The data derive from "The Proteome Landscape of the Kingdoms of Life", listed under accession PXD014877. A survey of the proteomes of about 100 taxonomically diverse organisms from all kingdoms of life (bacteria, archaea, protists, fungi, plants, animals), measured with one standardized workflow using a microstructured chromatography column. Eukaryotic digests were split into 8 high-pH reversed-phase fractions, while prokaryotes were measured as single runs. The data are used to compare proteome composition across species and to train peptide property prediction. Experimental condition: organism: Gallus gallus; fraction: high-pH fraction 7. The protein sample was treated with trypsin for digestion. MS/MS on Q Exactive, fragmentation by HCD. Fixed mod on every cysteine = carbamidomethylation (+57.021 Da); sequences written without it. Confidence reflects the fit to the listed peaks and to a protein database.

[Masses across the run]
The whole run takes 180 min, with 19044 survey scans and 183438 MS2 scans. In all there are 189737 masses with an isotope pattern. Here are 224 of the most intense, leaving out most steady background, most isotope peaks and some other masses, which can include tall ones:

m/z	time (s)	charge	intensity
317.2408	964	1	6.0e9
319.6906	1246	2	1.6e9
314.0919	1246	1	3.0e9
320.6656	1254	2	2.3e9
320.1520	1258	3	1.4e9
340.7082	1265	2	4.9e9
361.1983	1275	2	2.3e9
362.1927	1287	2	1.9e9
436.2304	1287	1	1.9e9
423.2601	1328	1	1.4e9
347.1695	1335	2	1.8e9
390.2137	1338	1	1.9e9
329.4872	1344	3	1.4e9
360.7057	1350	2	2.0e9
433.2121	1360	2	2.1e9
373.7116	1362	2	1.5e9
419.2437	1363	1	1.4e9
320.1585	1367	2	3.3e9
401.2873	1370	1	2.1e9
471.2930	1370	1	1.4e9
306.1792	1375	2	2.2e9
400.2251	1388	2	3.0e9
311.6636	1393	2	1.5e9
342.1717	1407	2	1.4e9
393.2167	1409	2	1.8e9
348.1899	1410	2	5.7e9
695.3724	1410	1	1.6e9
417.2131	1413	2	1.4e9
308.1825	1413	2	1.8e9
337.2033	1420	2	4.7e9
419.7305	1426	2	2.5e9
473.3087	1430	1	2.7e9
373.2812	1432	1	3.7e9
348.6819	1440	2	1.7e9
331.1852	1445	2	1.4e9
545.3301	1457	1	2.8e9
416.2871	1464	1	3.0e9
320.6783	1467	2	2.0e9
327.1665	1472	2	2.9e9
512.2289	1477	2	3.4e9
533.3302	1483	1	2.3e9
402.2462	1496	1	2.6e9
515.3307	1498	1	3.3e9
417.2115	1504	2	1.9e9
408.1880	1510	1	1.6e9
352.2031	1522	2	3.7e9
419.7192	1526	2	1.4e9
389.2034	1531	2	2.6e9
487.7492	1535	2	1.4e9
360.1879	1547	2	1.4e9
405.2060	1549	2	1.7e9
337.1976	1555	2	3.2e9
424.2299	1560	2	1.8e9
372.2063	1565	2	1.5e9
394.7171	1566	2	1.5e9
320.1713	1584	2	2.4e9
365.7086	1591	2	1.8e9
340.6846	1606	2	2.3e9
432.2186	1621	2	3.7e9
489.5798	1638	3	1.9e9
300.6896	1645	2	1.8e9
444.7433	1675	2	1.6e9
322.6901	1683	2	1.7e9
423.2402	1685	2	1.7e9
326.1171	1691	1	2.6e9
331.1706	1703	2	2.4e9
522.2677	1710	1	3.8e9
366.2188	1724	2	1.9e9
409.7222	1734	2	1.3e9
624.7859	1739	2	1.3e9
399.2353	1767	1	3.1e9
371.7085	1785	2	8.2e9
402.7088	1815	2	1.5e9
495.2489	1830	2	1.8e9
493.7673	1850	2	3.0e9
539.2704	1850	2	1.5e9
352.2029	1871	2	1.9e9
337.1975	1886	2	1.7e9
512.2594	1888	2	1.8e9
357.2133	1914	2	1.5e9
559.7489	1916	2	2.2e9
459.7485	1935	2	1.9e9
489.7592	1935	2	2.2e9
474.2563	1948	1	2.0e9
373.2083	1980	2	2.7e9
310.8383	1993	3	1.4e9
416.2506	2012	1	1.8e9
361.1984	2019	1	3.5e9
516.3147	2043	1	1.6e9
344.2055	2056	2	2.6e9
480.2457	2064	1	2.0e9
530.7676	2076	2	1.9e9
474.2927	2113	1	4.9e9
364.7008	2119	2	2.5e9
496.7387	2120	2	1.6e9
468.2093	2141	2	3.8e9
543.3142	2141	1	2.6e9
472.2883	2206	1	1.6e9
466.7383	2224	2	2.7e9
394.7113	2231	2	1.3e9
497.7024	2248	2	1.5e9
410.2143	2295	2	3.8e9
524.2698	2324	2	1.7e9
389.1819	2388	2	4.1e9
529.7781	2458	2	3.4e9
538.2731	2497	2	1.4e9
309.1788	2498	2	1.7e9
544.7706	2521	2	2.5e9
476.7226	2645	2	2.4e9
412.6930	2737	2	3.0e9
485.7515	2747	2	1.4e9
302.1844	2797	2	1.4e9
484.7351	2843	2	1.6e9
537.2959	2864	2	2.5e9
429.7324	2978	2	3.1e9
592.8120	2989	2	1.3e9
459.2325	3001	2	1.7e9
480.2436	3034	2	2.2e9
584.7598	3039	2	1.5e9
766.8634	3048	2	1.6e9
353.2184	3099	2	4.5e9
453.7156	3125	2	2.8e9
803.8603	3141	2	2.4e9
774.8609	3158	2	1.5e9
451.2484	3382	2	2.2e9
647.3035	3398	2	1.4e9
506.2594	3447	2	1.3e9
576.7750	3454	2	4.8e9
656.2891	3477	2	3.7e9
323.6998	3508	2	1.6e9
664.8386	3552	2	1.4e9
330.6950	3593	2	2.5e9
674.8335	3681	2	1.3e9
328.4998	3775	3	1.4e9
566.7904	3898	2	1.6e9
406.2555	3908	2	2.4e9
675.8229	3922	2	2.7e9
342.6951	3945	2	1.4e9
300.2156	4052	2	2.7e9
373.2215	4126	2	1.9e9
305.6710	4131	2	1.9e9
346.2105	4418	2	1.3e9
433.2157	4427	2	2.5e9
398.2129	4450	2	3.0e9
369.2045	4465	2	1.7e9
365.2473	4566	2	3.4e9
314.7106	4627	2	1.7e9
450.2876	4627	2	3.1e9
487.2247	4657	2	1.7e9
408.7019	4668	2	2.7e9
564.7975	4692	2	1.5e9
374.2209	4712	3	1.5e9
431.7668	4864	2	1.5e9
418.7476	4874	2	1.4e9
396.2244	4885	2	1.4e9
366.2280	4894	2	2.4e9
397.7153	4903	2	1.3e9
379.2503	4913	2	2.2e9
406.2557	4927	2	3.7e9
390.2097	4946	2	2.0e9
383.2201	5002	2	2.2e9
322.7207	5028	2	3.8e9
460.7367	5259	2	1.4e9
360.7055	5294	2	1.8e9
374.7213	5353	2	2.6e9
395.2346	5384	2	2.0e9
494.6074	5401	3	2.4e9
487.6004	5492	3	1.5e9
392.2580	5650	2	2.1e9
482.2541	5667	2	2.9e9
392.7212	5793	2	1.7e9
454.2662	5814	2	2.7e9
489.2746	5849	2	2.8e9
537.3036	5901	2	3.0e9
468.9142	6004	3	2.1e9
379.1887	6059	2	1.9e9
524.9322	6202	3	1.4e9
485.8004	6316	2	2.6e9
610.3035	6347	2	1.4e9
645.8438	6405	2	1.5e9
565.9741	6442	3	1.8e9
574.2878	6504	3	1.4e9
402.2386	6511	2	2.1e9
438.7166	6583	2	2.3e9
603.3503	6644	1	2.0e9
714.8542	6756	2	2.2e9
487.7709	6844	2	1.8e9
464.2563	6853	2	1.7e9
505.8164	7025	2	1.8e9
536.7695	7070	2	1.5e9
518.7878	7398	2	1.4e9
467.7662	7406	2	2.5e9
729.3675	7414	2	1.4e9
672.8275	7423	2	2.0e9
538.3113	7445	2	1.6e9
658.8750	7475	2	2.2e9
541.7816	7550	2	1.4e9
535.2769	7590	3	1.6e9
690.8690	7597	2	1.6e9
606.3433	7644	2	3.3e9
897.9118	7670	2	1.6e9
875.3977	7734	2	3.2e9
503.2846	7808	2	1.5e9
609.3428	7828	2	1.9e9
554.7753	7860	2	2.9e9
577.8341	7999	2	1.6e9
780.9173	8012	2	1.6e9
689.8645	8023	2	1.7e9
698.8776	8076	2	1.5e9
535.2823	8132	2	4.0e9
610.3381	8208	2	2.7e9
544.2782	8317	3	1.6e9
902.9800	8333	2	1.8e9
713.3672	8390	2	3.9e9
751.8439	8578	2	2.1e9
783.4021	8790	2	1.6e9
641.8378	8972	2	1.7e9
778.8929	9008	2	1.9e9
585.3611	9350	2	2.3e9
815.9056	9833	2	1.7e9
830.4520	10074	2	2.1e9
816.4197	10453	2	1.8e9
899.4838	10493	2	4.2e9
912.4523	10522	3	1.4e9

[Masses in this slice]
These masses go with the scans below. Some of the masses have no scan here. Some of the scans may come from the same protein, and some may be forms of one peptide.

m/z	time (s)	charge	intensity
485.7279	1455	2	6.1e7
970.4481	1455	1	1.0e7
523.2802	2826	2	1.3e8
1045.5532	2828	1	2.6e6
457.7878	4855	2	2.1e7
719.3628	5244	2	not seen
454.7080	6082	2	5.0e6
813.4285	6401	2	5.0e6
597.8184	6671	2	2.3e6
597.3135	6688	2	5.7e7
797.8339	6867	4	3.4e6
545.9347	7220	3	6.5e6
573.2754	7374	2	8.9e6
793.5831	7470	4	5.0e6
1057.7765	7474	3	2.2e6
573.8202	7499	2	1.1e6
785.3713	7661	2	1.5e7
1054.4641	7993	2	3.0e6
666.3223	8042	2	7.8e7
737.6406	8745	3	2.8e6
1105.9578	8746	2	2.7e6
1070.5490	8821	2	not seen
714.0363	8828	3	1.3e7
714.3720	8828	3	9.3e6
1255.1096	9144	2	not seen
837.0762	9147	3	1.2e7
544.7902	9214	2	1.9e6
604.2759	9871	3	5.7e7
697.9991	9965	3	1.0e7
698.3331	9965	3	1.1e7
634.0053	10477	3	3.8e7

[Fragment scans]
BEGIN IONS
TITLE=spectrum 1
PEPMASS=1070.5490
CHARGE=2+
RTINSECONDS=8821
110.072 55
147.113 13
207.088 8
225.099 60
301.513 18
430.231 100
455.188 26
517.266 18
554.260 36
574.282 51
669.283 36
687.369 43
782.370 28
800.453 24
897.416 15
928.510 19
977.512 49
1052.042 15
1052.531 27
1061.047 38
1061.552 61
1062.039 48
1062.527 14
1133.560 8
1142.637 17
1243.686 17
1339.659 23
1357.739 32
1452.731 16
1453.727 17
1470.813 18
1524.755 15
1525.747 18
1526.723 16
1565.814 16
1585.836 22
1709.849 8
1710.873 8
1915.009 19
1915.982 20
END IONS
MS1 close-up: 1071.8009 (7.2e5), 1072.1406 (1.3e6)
Ion assignments: 110.072: immonium H; 147.113: y1; 207.088: b2-H2O; 225.099: b2; 430.231: y4; 455.188: b4; 517.266: y5; 554.260: b5; 574.282: y6; 669.283: b6; 687.369: y7; 782.370: b7; 800.453: y8; 928.510: y9; 1061.047: prec-H2O²⁺; 1061.552: prec-NH3²⁺; 1142.637: y11; 1243.686: y12; 1339.659: b12; 1357.739: y13; 1452.731: b13; 1453.727: b13+i; 1470.813: y14; 1565.814: b14; 1585.836: y15; 1709.849: b16; 1915.009: y18
Suggested sequence: HSTEVDINTTLQILGSPGEK with an M+1 precursor
Chance of being right: 50%
Other possibilities: HSTEVDINTTLQLLGSPGEK with an M+1 precursor (confidence 50%)
I/L variants: identical fragment masses.
Protein: Exportin-4 (XPO4, Q5ZMR9)

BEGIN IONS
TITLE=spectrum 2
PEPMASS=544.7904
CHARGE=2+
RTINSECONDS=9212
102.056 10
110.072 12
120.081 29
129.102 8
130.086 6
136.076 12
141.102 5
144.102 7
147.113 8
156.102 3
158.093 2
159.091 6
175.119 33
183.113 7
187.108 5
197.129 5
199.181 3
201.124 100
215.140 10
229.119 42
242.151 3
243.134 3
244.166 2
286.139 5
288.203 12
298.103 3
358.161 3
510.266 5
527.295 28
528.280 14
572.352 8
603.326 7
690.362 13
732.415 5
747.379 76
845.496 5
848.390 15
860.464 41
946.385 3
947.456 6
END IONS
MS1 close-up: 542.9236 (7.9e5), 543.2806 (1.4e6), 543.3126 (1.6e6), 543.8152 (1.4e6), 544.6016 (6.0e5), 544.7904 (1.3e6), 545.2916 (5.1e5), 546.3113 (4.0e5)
Ion assignments: 102.056: immonium E; 158.093: y1-NH3; 159.091: immonium W; 175.119: y1; 201.124: a2; 215.140: internal-EL-CO; 229.119: b2; 243.134: internal-EL; 288.203: y2; 603.326: y4; 690.362: y5; 747.379: y6; 860.464: y7
Suggested sequence: DLLGSWELR
Chance of being right: 99%
Other possibilities: none
Protein: Dipeptidyl peptidase 1 (CTSC, A0A8V0XNR7)

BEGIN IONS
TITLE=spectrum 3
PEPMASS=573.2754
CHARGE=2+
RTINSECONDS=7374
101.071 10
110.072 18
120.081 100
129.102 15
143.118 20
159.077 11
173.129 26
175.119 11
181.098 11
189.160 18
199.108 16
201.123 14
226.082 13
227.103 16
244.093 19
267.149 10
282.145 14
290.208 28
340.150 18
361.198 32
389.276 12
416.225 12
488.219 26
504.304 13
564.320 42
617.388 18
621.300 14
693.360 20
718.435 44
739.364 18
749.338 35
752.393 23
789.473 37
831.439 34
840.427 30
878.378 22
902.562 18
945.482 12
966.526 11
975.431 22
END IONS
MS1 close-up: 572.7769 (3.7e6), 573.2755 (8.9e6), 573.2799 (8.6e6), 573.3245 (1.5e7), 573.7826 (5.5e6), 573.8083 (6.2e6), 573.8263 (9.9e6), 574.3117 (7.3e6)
Ion assignments: 143.118: a2; 175.119: y1; 361.198: y2; 488.219: y7²⁺; 749.338: y5; 878.378: y6; 975.431: y7
Suggested sequence: GLPESWDWR
Chance of being right: 90%
Other possibilities: none
Protein: Dipeptidyl peptidase 1 (CTSC, A0A8V0XNR7)

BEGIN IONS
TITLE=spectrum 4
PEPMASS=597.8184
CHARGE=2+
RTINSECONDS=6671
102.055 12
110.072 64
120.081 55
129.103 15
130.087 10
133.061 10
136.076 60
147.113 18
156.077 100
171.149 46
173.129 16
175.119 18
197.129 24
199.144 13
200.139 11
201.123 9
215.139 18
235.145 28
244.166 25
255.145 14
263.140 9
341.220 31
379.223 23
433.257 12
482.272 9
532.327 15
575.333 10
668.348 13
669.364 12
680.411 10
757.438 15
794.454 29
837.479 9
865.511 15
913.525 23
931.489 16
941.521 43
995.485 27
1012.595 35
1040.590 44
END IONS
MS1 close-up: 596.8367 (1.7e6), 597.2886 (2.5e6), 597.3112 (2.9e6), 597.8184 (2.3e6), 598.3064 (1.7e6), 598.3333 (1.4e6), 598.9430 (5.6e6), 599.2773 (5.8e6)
Ion assignments: 102.055: immonium E; 120.081: immonium F; 129.103: y1-H2O; 130.087: y1-NH3; 136.076: immonium Y; 147.113: y1; 235.145: a2; 244.166: y2; 263.140: b2; 341.220: y3; 931.489: y8
Suggested sequence: VYNLEFSPPK with an M+1 precursor
Chance of being right: 55%
Other possibilities: none
Protein: GTP:AMP phosphotransferase AK3, mitochondrial (AK3, A0A8V0Y9V8), if the peptide is right

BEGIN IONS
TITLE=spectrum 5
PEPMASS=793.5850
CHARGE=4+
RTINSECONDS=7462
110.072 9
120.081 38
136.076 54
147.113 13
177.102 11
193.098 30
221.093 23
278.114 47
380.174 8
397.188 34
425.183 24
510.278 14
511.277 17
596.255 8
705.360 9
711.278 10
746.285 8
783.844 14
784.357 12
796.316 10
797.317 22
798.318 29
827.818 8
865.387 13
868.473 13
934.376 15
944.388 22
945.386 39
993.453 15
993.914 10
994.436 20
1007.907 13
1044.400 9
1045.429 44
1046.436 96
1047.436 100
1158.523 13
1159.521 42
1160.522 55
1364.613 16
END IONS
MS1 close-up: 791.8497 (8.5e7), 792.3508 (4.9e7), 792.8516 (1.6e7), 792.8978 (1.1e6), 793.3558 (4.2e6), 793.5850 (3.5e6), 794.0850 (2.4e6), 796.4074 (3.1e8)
Ion assignments: 110.072: immonium H; 120.081: immonium F; 136.076: immonium Y; 147.113: y1; 425.183: internal-GGFY; 705.360: y6; 746.285: b11²⁺; 827.818: b12²⁺; 865.387: y7; 934.376: b15²⁺; 993.453: y9; 1007.907: b16²⁺
Suggested sequence: SCYHYYTSEYHYVGGFYGACNEALMK with an M+1 precursor
Chance of being right: 90%
Other possibilities: none
Protein: Dipeptidyl peptidase 1 (CTSC, A0A8V0XNR7)

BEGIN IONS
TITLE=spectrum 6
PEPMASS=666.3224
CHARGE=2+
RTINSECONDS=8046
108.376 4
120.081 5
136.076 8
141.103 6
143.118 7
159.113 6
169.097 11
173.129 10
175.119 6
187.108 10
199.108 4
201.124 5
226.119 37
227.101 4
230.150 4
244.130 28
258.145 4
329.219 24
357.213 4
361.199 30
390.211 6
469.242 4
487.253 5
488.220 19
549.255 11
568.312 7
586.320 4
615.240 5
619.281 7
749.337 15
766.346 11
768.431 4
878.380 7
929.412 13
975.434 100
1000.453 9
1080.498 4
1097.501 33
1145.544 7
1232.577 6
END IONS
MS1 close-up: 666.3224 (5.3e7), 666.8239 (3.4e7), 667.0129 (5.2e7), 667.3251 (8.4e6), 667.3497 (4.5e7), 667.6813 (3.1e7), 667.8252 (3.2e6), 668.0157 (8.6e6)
Compared with scan 3, this peptide measures about 186.09 Da heavier. Shared peaks include that scan's y1, y2, y5, y6, y7 and y7²⁺.
Ion assignments: 159.113: a2; 169.097: b2-H2O; 175.119: y1; 187.108: b2; 199.108: internal-PE-CO; 226.119: b3-H2O; 227.101: internal-PE; 244.130: b3; 258.145: internal-SGL; 329.219: a4; 357.213: b4; 361.199: y2; 488.220: y7²⁺; 615.240: internal-PESWD; 749.337: y5; 878.380: y6; 975.434: y7; 1145.544: y9; 1232.577: y10
Suggested sequence: VSGLPESWDWR
Chance of being right: 99%
Other possibilities: none
Protein: Dipeptidyl peptidase 1 (CTSC, A0A8V0XNR7)

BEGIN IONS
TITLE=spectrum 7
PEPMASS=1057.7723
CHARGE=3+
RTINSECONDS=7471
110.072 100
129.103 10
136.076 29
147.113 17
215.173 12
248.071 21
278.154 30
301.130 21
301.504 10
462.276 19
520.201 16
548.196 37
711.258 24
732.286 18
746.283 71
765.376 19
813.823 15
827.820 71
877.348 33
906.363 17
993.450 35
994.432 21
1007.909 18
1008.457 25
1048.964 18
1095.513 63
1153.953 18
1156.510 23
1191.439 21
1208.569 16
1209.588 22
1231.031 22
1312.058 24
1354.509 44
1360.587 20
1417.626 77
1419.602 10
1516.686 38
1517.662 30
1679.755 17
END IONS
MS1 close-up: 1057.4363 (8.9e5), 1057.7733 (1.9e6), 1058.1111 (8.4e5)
Ion assignments: 110.072: immonium H; 129.103: y1-H2O; 136.076: immonium Y; 147.113: y1; 248.071: b2; 278.154: y2; 301.130: internal-YH; 462.276: y4; 520.201: a4; 548.196: b4; 711.258: b5; 746.283: b11²⁺; 827.820: b12²⁺; 877.348: b13²⁺; 993.450: y9; 1007.909: b16²⁺; 1156.510: y10; 1191.439: b9; 1312.058: y22²⁺; 1354.509: b10; 1360.587: y12; 1417.626: y13; 1516.686: y14; 1679.755: y15
Suggested sequence: SCYHYYTSEYHYVGGFYGACNEALMK with an M+1 precursor
Chance of being right: 99%
Other possibilities: none
Protein: Dipeptidyl peptidase 1 (CTSC, A0A8V0XNR7)

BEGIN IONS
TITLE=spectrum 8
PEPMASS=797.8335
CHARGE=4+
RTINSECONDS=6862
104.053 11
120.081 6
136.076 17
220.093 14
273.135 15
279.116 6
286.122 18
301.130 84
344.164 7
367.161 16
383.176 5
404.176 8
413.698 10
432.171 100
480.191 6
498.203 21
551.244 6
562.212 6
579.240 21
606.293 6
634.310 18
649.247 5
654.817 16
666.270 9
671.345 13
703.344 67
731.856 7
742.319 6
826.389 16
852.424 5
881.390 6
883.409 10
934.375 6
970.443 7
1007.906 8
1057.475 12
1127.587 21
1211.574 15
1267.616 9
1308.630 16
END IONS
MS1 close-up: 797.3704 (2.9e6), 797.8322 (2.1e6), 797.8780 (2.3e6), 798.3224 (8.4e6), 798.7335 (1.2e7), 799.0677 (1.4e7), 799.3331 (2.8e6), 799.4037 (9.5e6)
Ion assignments: 104.053: immonium M; 120.081: immonium F; 136.076: immonium Y; 703.344: y6-H2O; 881.390: y7; 934.375: b15²⁺; 1007.906: b16²⁺
Suggested sequence: SCYHYYTSEYHYVGGFYGACNEALM(ox)K with an M+2 precursor
Chance of being right: 45%
Other possibilities: none
Protein: Dipeptidyl peptidase 1 (CTSC, A0A8V0XNR7), if the peptide is right

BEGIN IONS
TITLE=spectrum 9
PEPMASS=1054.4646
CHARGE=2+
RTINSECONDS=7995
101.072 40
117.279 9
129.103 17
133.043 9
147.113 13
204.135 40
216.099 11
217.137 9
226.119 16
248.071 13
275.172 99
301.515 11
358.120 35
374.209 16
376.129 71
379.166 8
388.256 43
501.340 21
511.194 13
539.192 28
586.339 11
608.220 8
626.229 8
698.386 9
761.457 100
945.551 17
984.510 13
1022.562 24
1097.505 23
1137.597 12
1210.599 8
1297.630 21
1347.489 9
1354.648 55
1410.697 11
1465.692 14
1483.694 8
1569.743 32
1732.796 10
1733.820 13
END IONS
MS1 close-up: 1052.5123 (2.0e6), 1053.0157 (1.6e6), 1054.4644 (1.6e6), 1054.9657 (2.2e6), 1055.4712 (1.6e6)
Ion assignments: 101.072: immonium Q; 129.103: y1-H2O; 133.043: a1; 147.113: y1; 204.135: y2; 216.099: internal-SQ; 248.071: b2; 275.172: y3; 358.120: b3-H2O; 374.209: internal-PYL; 376.129: b3; 388.256: y4; 501.340: y5; 539.192: b4; 608.220: b5-H2O; 626.229: b5; 761.457: y7; 1022.562: y10; 1137.597: y11; 1297.630: y12; 1354.648: y13; 1465.692: y14-NH3; 1569.743: y15; 1732.796: y16
Suggested sequence: CSQYSQGCDGGFPYLIAGK
Chance of being right: 99%
Other possibilities: none
Protein: Dipeptidyl peptidase 1 (CTSC, A0A8V0XNR7)

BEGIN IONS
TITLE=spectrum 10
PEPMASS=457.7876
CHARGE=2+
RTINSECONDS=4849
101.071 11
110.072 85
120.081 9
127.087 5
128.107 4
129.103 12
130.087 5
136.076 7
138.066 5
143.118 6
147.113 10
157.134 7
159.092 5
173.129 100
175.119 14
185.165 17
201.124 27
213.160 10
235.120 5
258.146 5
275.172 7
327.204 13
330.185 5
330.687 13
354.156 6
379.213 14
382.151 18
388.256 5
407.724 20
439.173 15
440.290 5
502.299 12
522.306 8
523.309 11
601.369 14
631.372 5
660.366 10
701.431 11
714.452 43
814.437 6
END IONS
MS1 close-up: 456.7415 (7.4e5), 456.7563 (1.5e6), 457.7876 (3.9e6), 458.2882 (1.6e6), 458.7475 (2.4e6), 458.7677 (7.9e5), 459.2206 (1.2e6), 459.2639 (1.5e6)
Ion assignments: 101.071: immonium Q; 129.103: y1-H2O; 130.087: y1-NH3; 147.113: y1; 173.129: a2; 201.124: b2; 258.146: y2-NH3; 275.172: y2; 327.204: internal-LVN; 388.256: y3; 440.290: internal-LVNL; 502.299: y4; 601.369: y5; 714.452: y6
Suggested sequence: TVLVNLQK
Chance of being right: 99%
Other possibilities: none
Protein: Dipeptidyl peptidase 1 (CTSC, A0A8V0XNR7)

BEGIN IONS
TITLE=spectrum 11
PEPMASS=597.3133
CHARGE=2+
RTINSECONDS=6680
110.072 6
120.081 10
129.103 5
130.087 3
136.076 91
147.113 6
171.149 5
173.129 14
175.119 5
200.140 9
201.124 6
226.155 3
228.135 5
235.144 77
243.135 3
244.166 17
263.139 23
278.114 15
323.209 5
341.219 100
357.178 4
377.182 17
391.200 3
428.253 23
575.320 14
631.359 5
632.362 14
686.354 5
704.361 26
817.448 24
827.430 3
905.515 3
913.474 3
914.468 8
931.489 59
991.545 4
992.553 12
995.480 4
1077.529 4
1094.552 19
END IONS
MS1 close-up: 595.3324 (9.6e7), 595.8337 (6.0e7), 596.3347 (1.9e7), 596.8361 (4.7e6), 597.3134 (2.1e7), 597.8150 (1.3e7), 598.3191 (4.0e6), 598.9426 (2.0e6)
Ion assignments: 120.081: immonium F; 129.103: y1-H2O; 130.087: y1-NH3; 136.076: immonium Y; 147.113: y1; 200.140: internal-NL-CO; 226.155: y2-H2O; 228.135: internal-NL; 235.144: a2; 243.135: internal-LE; 244.166: y2; 263.139: b2; 278.114: internal-YN; 323.209: y3-H2O; 341.219: y3; 357.178: internal-NLE; 377.182: b3; 391.200: internal-YNL; 428.253: y4; 575.320: y5; 686.354: y6-H2O; 704.361: y6; 817.448: y7; 913.474: y8-H2O; 914.468: y8-NH3; 931.489: y8; 1077.529: y9-NH3; 1094.552: y9
Suggested sequence: VYNLEFSPPK
Chance of being right: 99%
Other possibilities: none
Protein: GTP:AMP phosphotransferase AK3, mitochondrial (AK3, A0A8V0Y9V8)

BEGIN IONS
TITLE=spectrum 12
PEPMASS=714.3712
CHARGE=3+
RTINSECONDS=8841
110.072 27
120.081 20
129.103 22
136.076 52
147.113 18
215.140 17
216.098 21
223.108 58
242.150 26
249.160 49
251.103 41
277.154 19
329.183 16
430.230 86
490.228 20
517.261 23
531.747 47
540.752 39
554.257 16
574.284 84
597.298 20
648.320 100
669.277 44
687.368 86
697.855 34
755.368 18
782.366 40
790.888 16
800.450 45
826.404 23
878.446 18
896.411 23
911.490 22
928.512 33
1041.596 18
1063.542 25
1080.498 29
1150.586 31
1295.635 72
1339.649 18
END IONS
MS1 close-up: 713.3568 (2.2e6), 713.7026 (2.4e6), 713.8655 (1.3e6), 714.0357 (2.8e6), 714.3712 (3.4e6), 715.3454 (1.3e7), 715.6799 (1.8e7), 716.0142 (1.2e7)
Ion assignments: 110.072: immonium H; 129.103: y1-H2O; 147.113: y1; 215.140: internal-TL; 216.098: internal-NT; 242.150: internal-LQ; 329.183: internal-INT; 430.230: y4; 490.228: b9-H2O²⁺; 517.261: y5; 540.752: b10-H2O²⁺; 554.257: b5; 574.284: y6; 597.298: b11-H2O²⁺; 687.368: y7; 782.366: b7; 800.450: y8; 896.411: b8; 911.490: y9-NH3; 928.512: y9; 1041.596: y10; 1080.498: b10-H2O; 1339.649: b12
Suggested sequence: HSTEVDINTTLQILGSPGEK with an M+2 precursor
Chance of being right: 50%
Other possibilities: HSTEVDINTTLQLLGSPGEK with an M+2 precursor (confidence 50%)
I/L variants: identical fragment masses.
Protein: Exportin-4 (XPO4, Q5ZMR9)

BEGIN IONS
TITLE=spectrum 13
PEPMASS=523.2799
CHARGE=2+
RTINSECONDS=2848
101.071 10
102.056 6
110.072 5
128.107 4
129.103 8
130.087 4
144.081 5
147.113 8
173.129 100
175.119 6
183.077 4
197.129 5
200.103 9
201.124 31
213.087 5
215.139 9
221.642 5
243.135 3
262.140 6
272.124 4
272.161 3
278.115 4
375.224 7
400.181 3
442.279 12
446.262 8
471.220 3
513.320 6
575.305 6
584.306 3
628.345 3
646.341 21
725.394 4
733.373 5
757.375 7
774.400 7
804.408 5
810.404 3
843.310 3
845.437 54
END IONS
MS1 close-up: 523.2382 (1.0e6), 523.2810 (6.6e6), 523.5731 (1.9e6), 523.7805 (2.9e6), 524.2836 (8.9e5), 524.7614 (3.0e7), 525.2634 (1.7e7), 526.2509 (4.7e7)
Ion assignments: 101.071: immonium Q; 102.056: immonium E; 129.103: y1-H2O; 130.087: y1-NH3; 147.113: y1; 173.129: a2; 200.103: internal-AQ; 201.124: b2; 262.140: y2; 272.124: internal-AEA; 272.161: b3; 375.224: y3; 400.181: internal-AQAE; 446.262: y4; 575.305: y5; 646.341: y6; 757.375: y7-NH3; 774.400: y7; 845.437: y8
Suggested sequence: TVAQAEALDK
Chance of being right: 99%
Other possibilities: none
Protein: GTP:AMP phosphotransferase AK3, mitochondrial (AK3, A0A8V0Y9V8)

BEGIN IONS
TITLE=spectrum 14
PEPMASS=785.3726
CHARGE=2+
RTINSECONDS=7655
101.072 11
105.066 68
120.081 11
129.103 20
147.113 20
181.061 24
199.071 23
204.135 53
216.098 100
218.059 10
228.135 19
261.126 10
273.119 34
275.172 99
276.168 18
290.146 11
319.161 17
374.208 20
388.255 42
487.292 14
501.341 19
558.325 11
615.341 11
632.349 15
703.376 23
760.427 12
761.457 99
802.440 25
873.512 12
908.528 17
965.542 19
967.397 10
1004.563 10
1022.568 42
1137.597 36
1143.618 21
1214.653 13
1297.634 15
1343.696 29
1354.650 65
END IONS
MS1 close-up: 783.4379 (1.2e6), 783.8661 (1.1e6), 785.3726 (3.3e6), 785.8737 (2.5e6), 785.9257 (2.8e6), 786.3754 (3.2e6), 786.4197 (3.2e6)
Relative to scan 9, this peptide measures about 538.18 Da lighter. Shared peaks include scan 9's y3, y4, y5, y7, y10, y11, y12 and y13.
Ion assignments: 101.072: immonium Q; 120.081: immonium F; 129.103: y1-H2O; 147.113: y1; 199.071: b2-NH3; 204.135: y2; 216.098: b2; 218.059: internal-GC; 261.126: internal-PY; 273.119: b3; 275.172: y3; 374.208: internal-PYL; 388.255: y4; 487.292: internal-PYLI; 501.341: y5; 761.457: y7; 908.528: y8; 965.542: y9; 1022.568: y10; 1137.597: y11; 1297.634: y12; 1354.650: y13
Suggested sequence: SQGCDGGFPYLIAGK
Chance of being right: 99%
Other possibilities: none
Protein: Dipeptidyl peptidase 1 (CTSC, A0A8V0XNR7)

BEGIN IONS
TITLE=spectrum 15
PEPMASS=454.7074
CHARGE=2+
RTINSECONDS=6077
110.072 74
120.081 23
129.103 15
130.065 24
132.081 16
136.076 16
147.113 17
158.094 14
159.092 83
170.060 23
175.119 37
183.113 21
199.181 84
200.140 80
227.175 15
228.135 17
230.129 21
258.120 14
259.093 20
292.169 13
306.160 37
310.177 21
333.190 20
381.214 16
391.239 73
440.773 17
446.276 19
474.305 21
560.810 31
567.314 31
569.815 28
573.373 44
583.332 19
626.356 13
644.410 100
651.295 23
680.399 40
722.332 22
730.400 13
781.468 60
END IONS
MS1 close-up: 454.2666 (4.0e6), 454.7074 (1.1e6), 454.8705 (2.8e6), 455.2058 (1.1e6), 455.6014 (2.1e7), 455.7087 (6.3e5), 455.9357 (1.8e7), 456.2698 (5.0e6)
Ion assignments: 158.094: y1-NH3; 159.092: immonium W; 175.119: y1; 230.129: a2; 306.160: y2; 651.295: y5; 722.332: y6
Suggested sequence: WAVMDMR
Chance of being right: 99%
Other possibilities: none
Protein: EEF1A lysine methyltransferase 4 (LOC431092, A0A8V0YJG7)
Likely interfering peptide: LIEEVHAVVTVR, 3+, precursor 455.60. Ions: 227.175: b2; 474.305: y4; 573.373: y5; 644.410: y6; 781.468: y7

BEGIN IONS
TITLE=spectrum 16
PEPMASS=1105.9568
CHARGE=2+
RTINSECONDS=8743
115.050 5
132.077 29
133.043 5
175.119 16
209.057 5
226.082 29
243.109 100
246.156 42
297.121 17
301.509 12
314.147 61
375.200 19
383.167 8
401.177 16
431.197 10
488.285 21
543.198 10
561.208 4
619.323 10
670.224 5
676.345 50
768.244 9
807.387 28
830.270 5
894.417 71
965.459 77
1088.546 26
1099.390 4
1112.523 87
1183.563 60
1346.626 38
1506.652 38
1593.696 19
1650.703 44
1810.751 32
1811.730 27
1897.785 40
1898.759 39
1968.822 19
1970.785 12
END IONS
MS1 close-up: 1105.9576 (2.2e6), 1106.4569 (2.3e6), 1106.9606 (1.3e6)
Ion assignments: 133.043: immonium C(cam); 175.119: y1; 226.082: b2-NH3; 243.109: b2; 246.156: y2; 297.121: b3-NH3; 314.147: b3; 375.200: y3; 383.167: b4-H2O; 401.177: b4; 431.197: internal-GMLE; 488.285: y4; 543.198: b5-H2O; 561.208: b5; 619.323: y5; 676.345: y6; 807.387: y7; 894.417: y8; 965.459: y9; 1099.390: b10; 1112.523: y10; 1183.563: y11; 1346.626: y12; 1506.652: y13; 1593.696: y14; 1650.703: y15; 1810.751: y16; 1897.785: y17; 1968.822: y18
Suggested sequence: NQASCGSCYAFASMGMLEAR
Chance of being right: 99%
Other possibilities: none
Protein: Dipeptidyl peptidase 1 (CTSC, A0A8V0XNR7)

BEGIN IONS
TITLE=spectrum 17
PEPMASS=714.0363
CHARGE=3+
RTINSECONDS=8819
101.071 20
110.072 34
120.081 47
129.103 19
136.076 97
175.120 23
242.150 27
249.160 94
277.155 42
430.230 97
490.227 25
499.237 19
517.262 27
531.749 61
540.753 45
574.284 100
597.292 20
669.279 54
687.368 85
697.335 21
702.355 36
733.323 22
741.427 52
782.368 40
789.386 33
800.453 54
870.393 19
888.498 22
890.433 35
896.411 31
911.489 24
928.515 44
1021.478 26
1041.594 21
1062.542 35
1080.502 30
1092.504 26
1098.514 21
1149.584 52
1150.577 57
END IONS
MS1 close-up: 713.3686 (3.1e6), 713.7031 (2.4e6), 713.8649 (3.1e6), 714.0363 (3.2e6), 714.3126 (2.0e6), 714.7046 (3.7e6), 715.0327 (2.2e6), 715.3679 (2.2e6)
Ion assignments: 101.071: immonium Q; 110.072: immonium H; 129.103: y1-H2O; 242.150: internal-LQ; 430.230: y4; 490.227: b9-H2O²⁺; 499.237: b9²⁺; 517.262: y5; 540.753: b10-H2O²⁺; 574.284: y6; 597.292: b11-H2O²⁺; 669.279: b6; 687.368: y7; 782.368: b7; 800.453: y8; 896.411: b8; 911.489: y9-NH3; 928.515: y9; 1041.594: y10; 1080.502: b10-H2O; 1098.514: b10
Suggested sequence: HSTEVDINTTLQILGSPGEK with an M+1 precursor
Chance of being right: 50%
Other possibilities: HSTEVDINTTLQLLGSPGEK with an M+1 precursor (confidence 50%)
I/L variants: identical fragment masses.
Protein: Exportin-4 (XPO4, Q5ZMR9)

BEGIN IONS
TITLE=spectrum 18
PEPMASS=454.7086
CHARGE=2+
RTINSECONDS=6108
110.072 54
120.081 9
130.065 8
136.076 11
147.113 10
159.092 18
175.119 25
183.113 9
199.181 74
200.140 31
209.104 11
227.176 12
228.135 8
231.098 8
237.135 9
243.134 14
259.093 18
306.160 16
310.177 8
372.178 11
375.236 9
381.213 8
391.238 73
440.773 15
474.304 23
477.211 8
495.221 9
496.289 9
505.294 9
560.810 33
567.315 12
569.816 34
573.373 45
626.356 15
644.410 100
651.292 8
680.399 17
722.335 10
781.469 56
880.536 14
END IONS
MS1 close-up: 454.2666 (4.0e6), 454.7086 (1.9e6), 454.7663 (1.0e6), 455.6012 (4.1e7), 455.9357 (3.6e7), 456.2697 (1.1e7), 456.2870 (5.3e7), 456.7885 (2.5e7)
The same precursor as scan 15. The peaks in common include scan 15's y1, y2, y5 and y6.
Ion assignments: 159.092: immonium W; 175.119: y1; 306.160: y2; 651.292: y5; 722.335: y6
Suggested sequence: WAVMDMR
Chance of being right: 90%
Other possibilities: none
Protein: EEF1A lysine methyltransferase 4 (LOC431092, A0A8V0YJG7)
Likely interfering peptide: LIEEVHAVVTVR, 3+, precursor 455.60. Ions: 227.176: b2; 375.236: y3; 474.304: y4; 573.373: y5; 644.410: y6; 781.469: y7; 880.536: y8

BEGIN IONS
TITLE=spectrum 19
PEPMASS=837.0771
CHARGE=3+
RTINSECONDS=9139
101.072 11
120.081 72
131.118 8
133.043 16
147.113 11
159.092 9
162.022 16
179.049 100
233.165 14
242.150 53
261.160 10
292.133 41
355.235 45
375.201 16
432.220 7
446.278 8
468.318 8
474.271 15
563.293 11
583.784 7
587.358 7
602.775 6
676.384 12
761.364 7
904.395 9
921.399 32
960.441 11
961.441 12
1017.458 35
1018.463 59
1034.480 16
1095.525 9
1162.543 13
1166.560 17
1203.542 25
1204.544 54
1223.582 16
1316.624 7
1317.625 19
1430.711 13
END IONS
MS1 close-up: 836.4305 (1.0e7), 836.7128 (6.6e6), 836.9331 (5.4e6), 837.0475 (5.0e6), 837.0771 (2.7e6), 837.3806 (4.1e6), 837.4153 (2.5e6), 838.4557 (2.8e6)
Ion assignments: 101.072: immonium Q; 120.081: immonium F; 133.043: immonium C(cam); 147.113: y1; 233.165: a2; 261.160: b2; 375.201: b3; 446.278: a4; 474.271: b4; 587.358: b5; 761.364: y6; 921.399: y7; 1017.458: y8-NH3; 1018.463: y16²⁺; 1034.480: y8; 1162.543: y9
Suggested sequence: FLNVINQENFQQICQEEEVK
Chance of being right: 90%
Other possibilities: none
Protein: Exportin-4 (XPO4, Q5ZMR9)

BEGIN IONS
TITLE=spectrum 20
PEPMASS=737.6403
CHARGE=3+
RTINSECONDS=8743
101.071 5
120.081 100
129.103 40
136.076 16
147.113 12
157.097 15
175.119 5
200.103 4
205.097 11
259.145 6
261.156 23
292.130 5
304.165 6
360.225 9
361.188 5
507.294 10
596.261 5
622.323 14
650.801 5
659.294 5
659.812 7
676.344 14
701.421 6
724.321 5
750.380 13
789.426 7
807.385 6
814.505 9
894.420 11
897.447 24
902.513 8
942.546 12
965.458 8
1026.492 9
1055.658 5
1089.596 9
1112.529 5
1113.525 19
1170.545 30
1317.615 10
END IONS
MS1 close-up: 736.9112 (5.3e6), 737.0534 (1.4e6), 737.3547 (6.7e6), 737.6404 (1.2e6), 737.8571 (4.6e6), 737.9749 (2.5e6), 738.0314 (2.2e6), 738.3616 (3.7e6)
Same neutral mass as scan 16, in a different charge state and at about the same time. The peaks in common include scan 16's y1, y6, y7, y8, y9 and y10.
Ion assignments: 101.071: immonium Q; 120.081: immonium F; 136.076: immonium Y; 175.119: y1; 676.344: y6; 807.385: y7; 894.420: y8; 965.458: y9; 1112.529: y10
Suggested sequence: NQASCGSCYAFASMGMLEAR
Chance of being right: 90%
Other possibilities: none
Protein: Dipeptidyl peptidase 1 (CTSC, A0A8V0XNR7)

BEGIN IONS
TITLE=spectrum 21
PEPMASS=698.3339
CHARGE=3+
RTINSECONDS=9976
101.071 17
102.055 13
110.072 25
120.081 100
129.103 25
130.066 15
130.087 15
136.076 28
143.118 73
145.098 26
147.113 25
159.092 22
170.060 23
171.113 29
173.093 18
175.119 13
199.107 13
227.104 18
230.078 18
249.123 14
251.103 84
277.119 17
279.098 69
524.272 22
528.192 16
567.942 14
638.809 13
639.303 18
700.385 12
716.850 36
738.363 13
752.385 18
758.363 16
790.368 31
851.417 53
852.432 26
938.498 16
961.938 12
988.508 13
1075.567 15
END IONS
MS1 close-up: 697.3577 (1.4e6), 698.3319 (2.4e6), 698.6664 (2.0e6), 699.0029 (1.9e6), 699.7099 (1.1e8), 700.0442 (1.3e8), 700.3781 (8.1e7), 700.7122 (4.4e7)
Ion assignments: 101.071: immonium Q; 102.055: immonium E; 110.072: immonium H; 120.081: immonium F; 129.103: y1-H2O; 130.087: y1-NH3; 143.118: a2; 147.113: y1; 171.113: b2; 230.078: internal-ND; 249.123: internal-TF; 277.119: internal-FE; 524.272: y4; 638.809: y10²⁺; 639.303: y5; 716.850: y12²⁺; 752.385: y6; 790.368: y13²⁺; 988.508: y8
Suggested sequence: GLNDLM(ox)GVCQHVLDTFEK with an M+1 precursor
Chance of being right: 95%
Other possibilities: GLN(deam)DLM(ox)GVCQHVLDTFEK (confidence 5%)
A deamidated peptide is hard to tell from a heavier isotope of the unmodified one.
Protein: RNA polymerase I and III subunit D (POLR1D, A0A1L1RZU1)

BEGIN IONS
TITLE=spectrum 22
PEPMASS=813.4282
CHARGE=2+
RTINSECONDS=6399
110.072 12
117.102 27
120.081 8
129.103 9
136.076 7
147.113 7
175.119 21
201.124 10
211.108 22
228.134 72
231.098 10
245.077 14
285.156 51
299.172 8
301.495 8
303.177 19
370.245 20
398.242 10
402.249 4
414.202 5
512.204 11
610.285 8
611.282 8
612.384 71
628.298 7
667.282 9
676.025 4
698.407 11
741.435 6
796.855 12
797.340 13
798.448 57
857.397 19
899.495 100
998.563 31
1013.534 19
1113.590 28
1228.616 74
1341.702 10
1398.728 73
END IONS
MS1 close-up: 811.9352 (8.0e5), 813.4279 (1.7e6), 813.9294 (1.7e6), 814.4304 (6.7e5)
Ion assignments: 175.119: y1; 201.124: internal-VT; 211.108: b2-NH3; 228.134: b2; 285.156: b3; 299.172: internal-QGI; 303.177: y2; 370.245: a4; 398.242: b4; 402.249: y3; 414.202: internal-QGID; 610.285: b6-H2O; 612.384: y5; 628.298: b6; 798.448: y7; 899.495: y8; 998.563: y9; 1113.590: y10; 1228.616: y11; 1341.702: y12; 1398.728: y13
Suggested sequence: VQGIDDVTGEPLVQR
Chance of being right: 99%
Other possibilities: none
Protein: GTP:AMP phosphotransferase AK3, mitochondrial (AK3, A0A8V0Y9V8)

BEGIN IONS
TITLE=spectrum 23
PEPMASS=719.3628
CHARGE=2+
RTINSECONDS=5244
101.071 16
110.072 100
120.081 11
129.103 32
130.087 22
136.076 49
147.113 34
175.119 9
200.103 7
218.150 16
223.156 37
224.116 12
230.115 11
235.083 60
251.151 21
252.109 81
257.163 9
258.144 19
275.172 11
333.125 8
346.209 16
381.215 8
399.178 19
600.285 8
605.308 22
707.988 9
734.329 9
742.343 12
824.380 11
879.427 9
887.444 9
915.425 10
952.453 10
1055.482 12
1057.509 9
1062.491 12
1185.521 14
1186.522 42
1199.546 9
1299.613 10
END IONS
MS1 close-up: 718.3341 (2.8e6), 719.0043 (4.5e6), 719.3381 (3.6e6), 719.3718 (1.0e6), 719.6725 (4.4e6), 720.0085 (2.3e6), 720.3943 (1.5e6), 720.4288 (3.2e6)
Ion assignments: nothing assigned
Suggested sequence: unidentified
A peptide near this m/z would explain some peaks: NHFTVAQSAHFDQYYAQK, 3+, precursor 719.00. Ions: 147.113: y1; 252.109: b2; 275.172: y2; 346.209: y3; 399.178: b3; 915.425: y7; 1062.491: y8; 1199.546: y9

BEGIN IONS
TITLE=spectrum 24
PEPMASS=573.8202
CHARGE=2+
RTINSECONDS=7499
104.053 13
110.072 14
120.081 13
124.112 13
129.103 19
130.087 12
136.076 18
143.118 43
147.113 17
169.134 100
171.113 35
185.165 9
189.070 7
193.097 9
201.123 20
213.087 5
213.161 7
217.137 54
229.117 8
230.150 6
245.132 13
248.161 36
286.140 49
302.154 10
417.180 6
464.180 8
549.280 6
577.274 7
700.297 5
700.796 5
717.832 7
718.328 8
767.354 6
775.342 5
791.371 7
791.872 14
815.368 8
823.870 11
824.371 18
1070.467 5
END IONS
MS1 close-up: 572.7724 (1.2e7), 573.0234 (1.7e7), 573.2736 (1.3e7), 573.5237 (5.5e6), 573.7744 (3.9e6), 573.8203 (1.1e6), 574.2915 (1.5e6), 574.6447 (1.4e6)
Ion assignments: nothing assigned
Suggested sequence: no peptide assigned

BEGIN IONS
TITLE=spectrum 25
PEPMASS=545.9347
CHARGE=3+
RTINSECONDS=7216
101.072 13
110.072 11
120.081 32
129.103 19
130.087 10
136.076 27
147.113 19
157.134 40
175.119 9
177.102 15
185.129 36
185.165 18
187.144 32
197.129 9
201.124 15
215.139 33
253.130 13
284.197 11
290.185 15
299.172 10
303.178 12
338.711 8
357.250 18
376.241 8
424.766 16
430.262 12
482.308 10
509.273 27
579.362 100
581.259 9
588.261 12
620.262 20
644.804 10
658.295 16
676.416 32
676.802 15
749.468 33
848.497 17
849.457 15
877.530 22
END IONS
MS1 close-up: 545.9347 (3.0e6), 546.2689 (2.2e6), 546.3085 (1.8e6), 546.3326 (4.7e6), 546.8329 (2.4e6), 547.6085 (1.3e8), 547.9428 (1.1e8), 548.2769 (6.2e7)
Ion assignments: 110.072: immonium H; 120.081: immonium F; 129.103: y1-H2O; 130.087: y1-NH3; 147.113: y1; 157.134: a2; 185.129: b2; 284.197: b3; 588.261: y11-CH4SO²⁺; 620.262: y11²⁺; 644.804: y12-CH4SO²⁺; 676.802: y12²⁺
Suggested sequence: ALVLGGFAHM(ox)DTEMK
Chance of being right: 60%
Other possibilities: ALVLGGFAHMDTEM(ox)K (confidence 25%)
Too few site-determining ions to place the modification firmly.
Protein: Exportin-4 (XPO4, Q5ZMR9)

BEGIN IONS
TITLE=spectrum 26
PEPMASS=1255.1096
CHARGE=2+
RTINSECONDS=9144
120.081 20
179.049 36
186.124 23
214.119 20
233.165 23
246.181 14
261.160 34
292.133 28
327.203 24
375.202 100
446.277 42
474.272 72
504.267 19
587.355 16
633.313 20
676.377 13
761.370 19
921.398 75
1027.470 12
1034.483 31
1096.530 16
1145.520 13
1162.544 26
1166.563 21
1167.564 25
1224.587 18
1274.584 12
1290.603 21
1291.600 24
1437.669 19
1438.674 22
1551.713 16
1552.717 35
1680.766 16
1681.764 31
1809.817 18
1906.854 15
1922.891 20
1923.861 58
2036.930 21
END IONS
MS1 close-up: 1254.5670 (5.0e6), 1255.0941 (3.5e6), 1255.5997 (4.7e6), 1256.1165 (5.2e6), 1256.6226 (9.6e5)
The same neutral mass as scan 19, at another charge and at about the same time. The peaks in common include that scan's b2, b3, b4, b5, y6, y7, y8 and y9.
Ion assignments: 120.081: immonium F; 186.124: internal-NV-CO; 214.119: internal-NV; 233.165: a2; 246.181: y2; 261.160: b2; 327.203: internal-LNV; 375.202: b3; 446.277: a4; 474.272: b4; 504.267: y4; 587.355: b5; 633.313: y5; 761.370: y6; 921.398: y7; 1034.483: y8; 1145.520: y9-NH3; 1162.544: y9; 1290.603: y10; 1291.600: y10+i; 1437.669: y11; 1438.674: y11+i; 1551.713: y12; 1680.766: y13; 1681.764: y13+i
Suggested sequence: FLNVINQENFQQICQEEEVK
Chance of being right: 99%
Other possibilities: none
Protein: Exportin-4 (XPO4, Q5ZMR9)

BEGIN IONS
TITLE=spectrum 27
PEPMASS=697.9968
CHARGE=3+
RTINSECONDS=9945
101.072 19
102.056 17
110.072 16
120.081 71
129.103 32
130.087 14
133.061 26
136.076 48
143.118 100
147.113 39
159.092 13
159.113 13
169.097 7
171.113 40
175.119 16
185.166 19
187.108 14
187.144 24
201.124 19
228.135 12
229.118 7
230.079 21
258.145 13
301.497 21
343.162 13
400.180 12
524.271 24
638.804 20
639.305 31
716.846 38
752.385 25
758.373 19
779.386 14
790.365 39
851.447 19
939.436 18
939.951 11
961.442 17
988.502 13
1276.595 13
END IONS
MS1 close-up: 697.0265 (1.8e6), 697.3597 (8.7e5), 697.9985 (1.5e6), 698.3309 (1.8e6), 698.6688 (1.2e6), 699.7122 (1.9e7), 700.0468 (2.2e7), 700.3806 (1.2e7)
Ion assignments: 101.072: immonium Q; 102.056: immonium E; 110.072: immonium H; 120.081: immonium F; 129.103: y1-H2O; 130.087: y1-NH3; 143.118: a2; 147.113: y1; 171.113: b2; 201.124: internal-DL-CO; 228.135: internal-LN; 229.118: internal-DL; 230.079: internal-ND; 258.145: y2-H2O; 343.162: internal-LND; 400.180: b4; 524.271: y4; 638.804: y10²⁺; 639.305: y5; 716.846: y12²⁺; 752.385: y6; 790.365: y13²⁺; 851.447: y7; 961.442: y16²⁺; 988.502: y8; 1276.595: y10
Suggested sequence: GLNDLM(ox)GVCQHVLDTFEK
Chance of being right: 99%
Other possibilities: none
Protein: RNA polymerase I and III subunit D (POLR1D, A0A1L1RZU1)

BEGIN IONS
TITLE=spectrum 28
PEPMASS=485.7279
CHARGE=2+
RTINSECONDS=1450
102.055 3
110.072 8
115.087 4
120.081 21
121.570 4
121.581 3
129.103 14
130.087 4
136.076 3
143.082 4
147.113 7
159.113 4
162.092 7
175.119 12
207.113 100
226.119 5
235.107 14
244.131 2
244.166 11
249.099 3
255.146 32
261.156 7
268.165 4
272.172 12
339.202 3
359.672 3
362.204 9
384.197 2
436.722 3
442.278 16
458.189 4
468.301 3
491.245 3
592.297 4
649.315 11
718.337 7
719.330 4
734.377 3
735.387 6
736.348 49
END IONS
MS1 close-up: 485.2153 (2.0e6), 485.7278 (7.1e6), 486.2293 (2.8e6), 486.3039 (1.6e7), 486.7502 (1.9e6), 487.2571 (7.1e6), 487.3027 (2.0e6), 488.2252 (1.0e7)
Ion assignments: 102.055: immonium E; 120.081: immonium F; 129.103: y1-H2O; 130.087: y1-NH3; 147.113: y1; 207.113: a2; 235.107: b2; 244.131: y2-NH3; 261.156: y2; 359.672: y7-H2O²⁺; 362.204: y3; 491.245: y4; 592.297: y5; 649.315: y6; 718.337: y7-H2O; 736.348: y7
Suggested sequence: SFSGTETNK
Chance of being right: 99%
Other possibilities: none
Protein: GTP:AMP phosphotransferase AK3, mitochondrial (AK3, A0A8V0Y9V8)

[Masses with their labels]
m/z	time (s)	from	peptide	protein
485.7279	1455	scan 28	SFSGTETNK	AK3
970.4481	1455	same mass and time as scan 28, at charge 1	SFSGTETNK	AK3
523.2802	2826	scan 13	TVAQAEALDK	AK3
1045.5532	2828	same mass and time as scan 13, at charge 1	TVAQAEALDK	AK3
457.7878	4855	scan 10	TVLVNLQK	CTSC
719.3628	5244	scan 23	not assigned	-
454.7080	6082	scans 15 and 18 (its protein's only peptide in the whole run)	WAVMDMR	EEF1A lysine methyltransferase 4 (A0A8V0YJG7) (rests on one peptide)
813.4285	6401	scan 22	VQGIDDVTGEPLVQR	AK3
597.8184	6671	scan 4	VYNLEFSPPK with an M+1 precursor (uncertain)	AK3, if the peptide is right
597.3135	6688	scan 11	VYNLEFSPPK	AK3
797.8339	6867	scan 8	SCYHYYTSEYHYVGGFYGACNEALM(ox)K with an M+2 precursor (only a guess)	CTSC, if the peptide is right
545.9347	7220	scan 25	ALVLGGFAHM(ox)DTEMK (site uncertain)	XPO4
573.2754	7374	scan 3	GLPESWDWR	CTSC
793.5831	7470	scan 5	SCYHYYTSEYHYVGGFYGACNEALMK with an M+1 precursor	CTSC
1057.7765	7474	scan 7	SCYHYYTSEYHYVGGFYGACNEALMK with an M+1 precursor	CTSC
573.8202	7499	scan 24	not assigned	-
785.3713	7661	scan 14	SQGCDGGFPYLIAGK	CTSC
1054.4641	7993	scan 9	CSQYSQGCDGGFPYLIAGK	CTSC
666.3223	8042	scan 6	VSGLPESWDWR	CTSC
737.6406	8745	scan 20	NQASCGSCYAFASMGMLEAR	CTSC
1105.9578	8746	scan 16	NQASCGSCYAFASMGMLEAR	CTSC
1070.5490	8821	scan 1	HSTEVDINTTLQILGSPGEK with an M+1 precursor (I or L uncertain)	XPO4
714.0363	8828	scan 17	HSTEVDINTTLQILGSPGEK with an M+1 precursor (I or L uncertain)	XPO4
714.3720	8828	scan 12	HSTEVDINTTLQILGSPGEK with an M+2 precursor (I or L uncertain)	XPO4
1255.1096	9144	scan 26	FLNVINQENFQQICQEEEVK	XPO4
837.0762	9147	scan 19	FLNVINQENFQQICQEEEVK	XPO4
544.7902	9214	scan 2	DLLGSWELR	CTSC
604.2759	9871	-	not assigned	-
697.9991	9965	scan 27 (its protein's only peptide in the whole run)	GLNDLM(ox)GVCQHVLDTFEK	POLR1D (rests on one peptide)
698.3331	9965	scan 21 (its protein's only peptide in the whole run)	GLNDLM(ox)GVCQHVLDTFEK with an M+1 precursor	POLR1D (rests on one peptide)
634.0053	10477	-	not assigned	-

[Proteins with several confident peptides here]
- Scans 1, 12, 17, 19, 25 and 26: 3 peptides of Exportin-4 (XPO4, Q5ZMR9). These scans cover residues 575-594, 757-771 and 786-805 of its 1154 residues.
- Scans 2, 3, 5, 6, 7, 9, 10, 14, 16 and 20: 8 peptides of Dipeptidyl peptidase 1 (CTSC, A0A8V0XNR7). These scans cover residues 32-40, 60-67, 225-235, 248-267, 288-306 and 333-358 of its 460 residues. Scan 8 may belong here too.
- Scans 11, 13, 22 and 28: 4 peptides of GTP:AMP phosphotransferase AK3, mitochondrial (AK3, A0A8V0Y9V8). These scans cover residues 94-103, 136-160 and 194-202 of its 235 residues. Scan 4 may belong here too.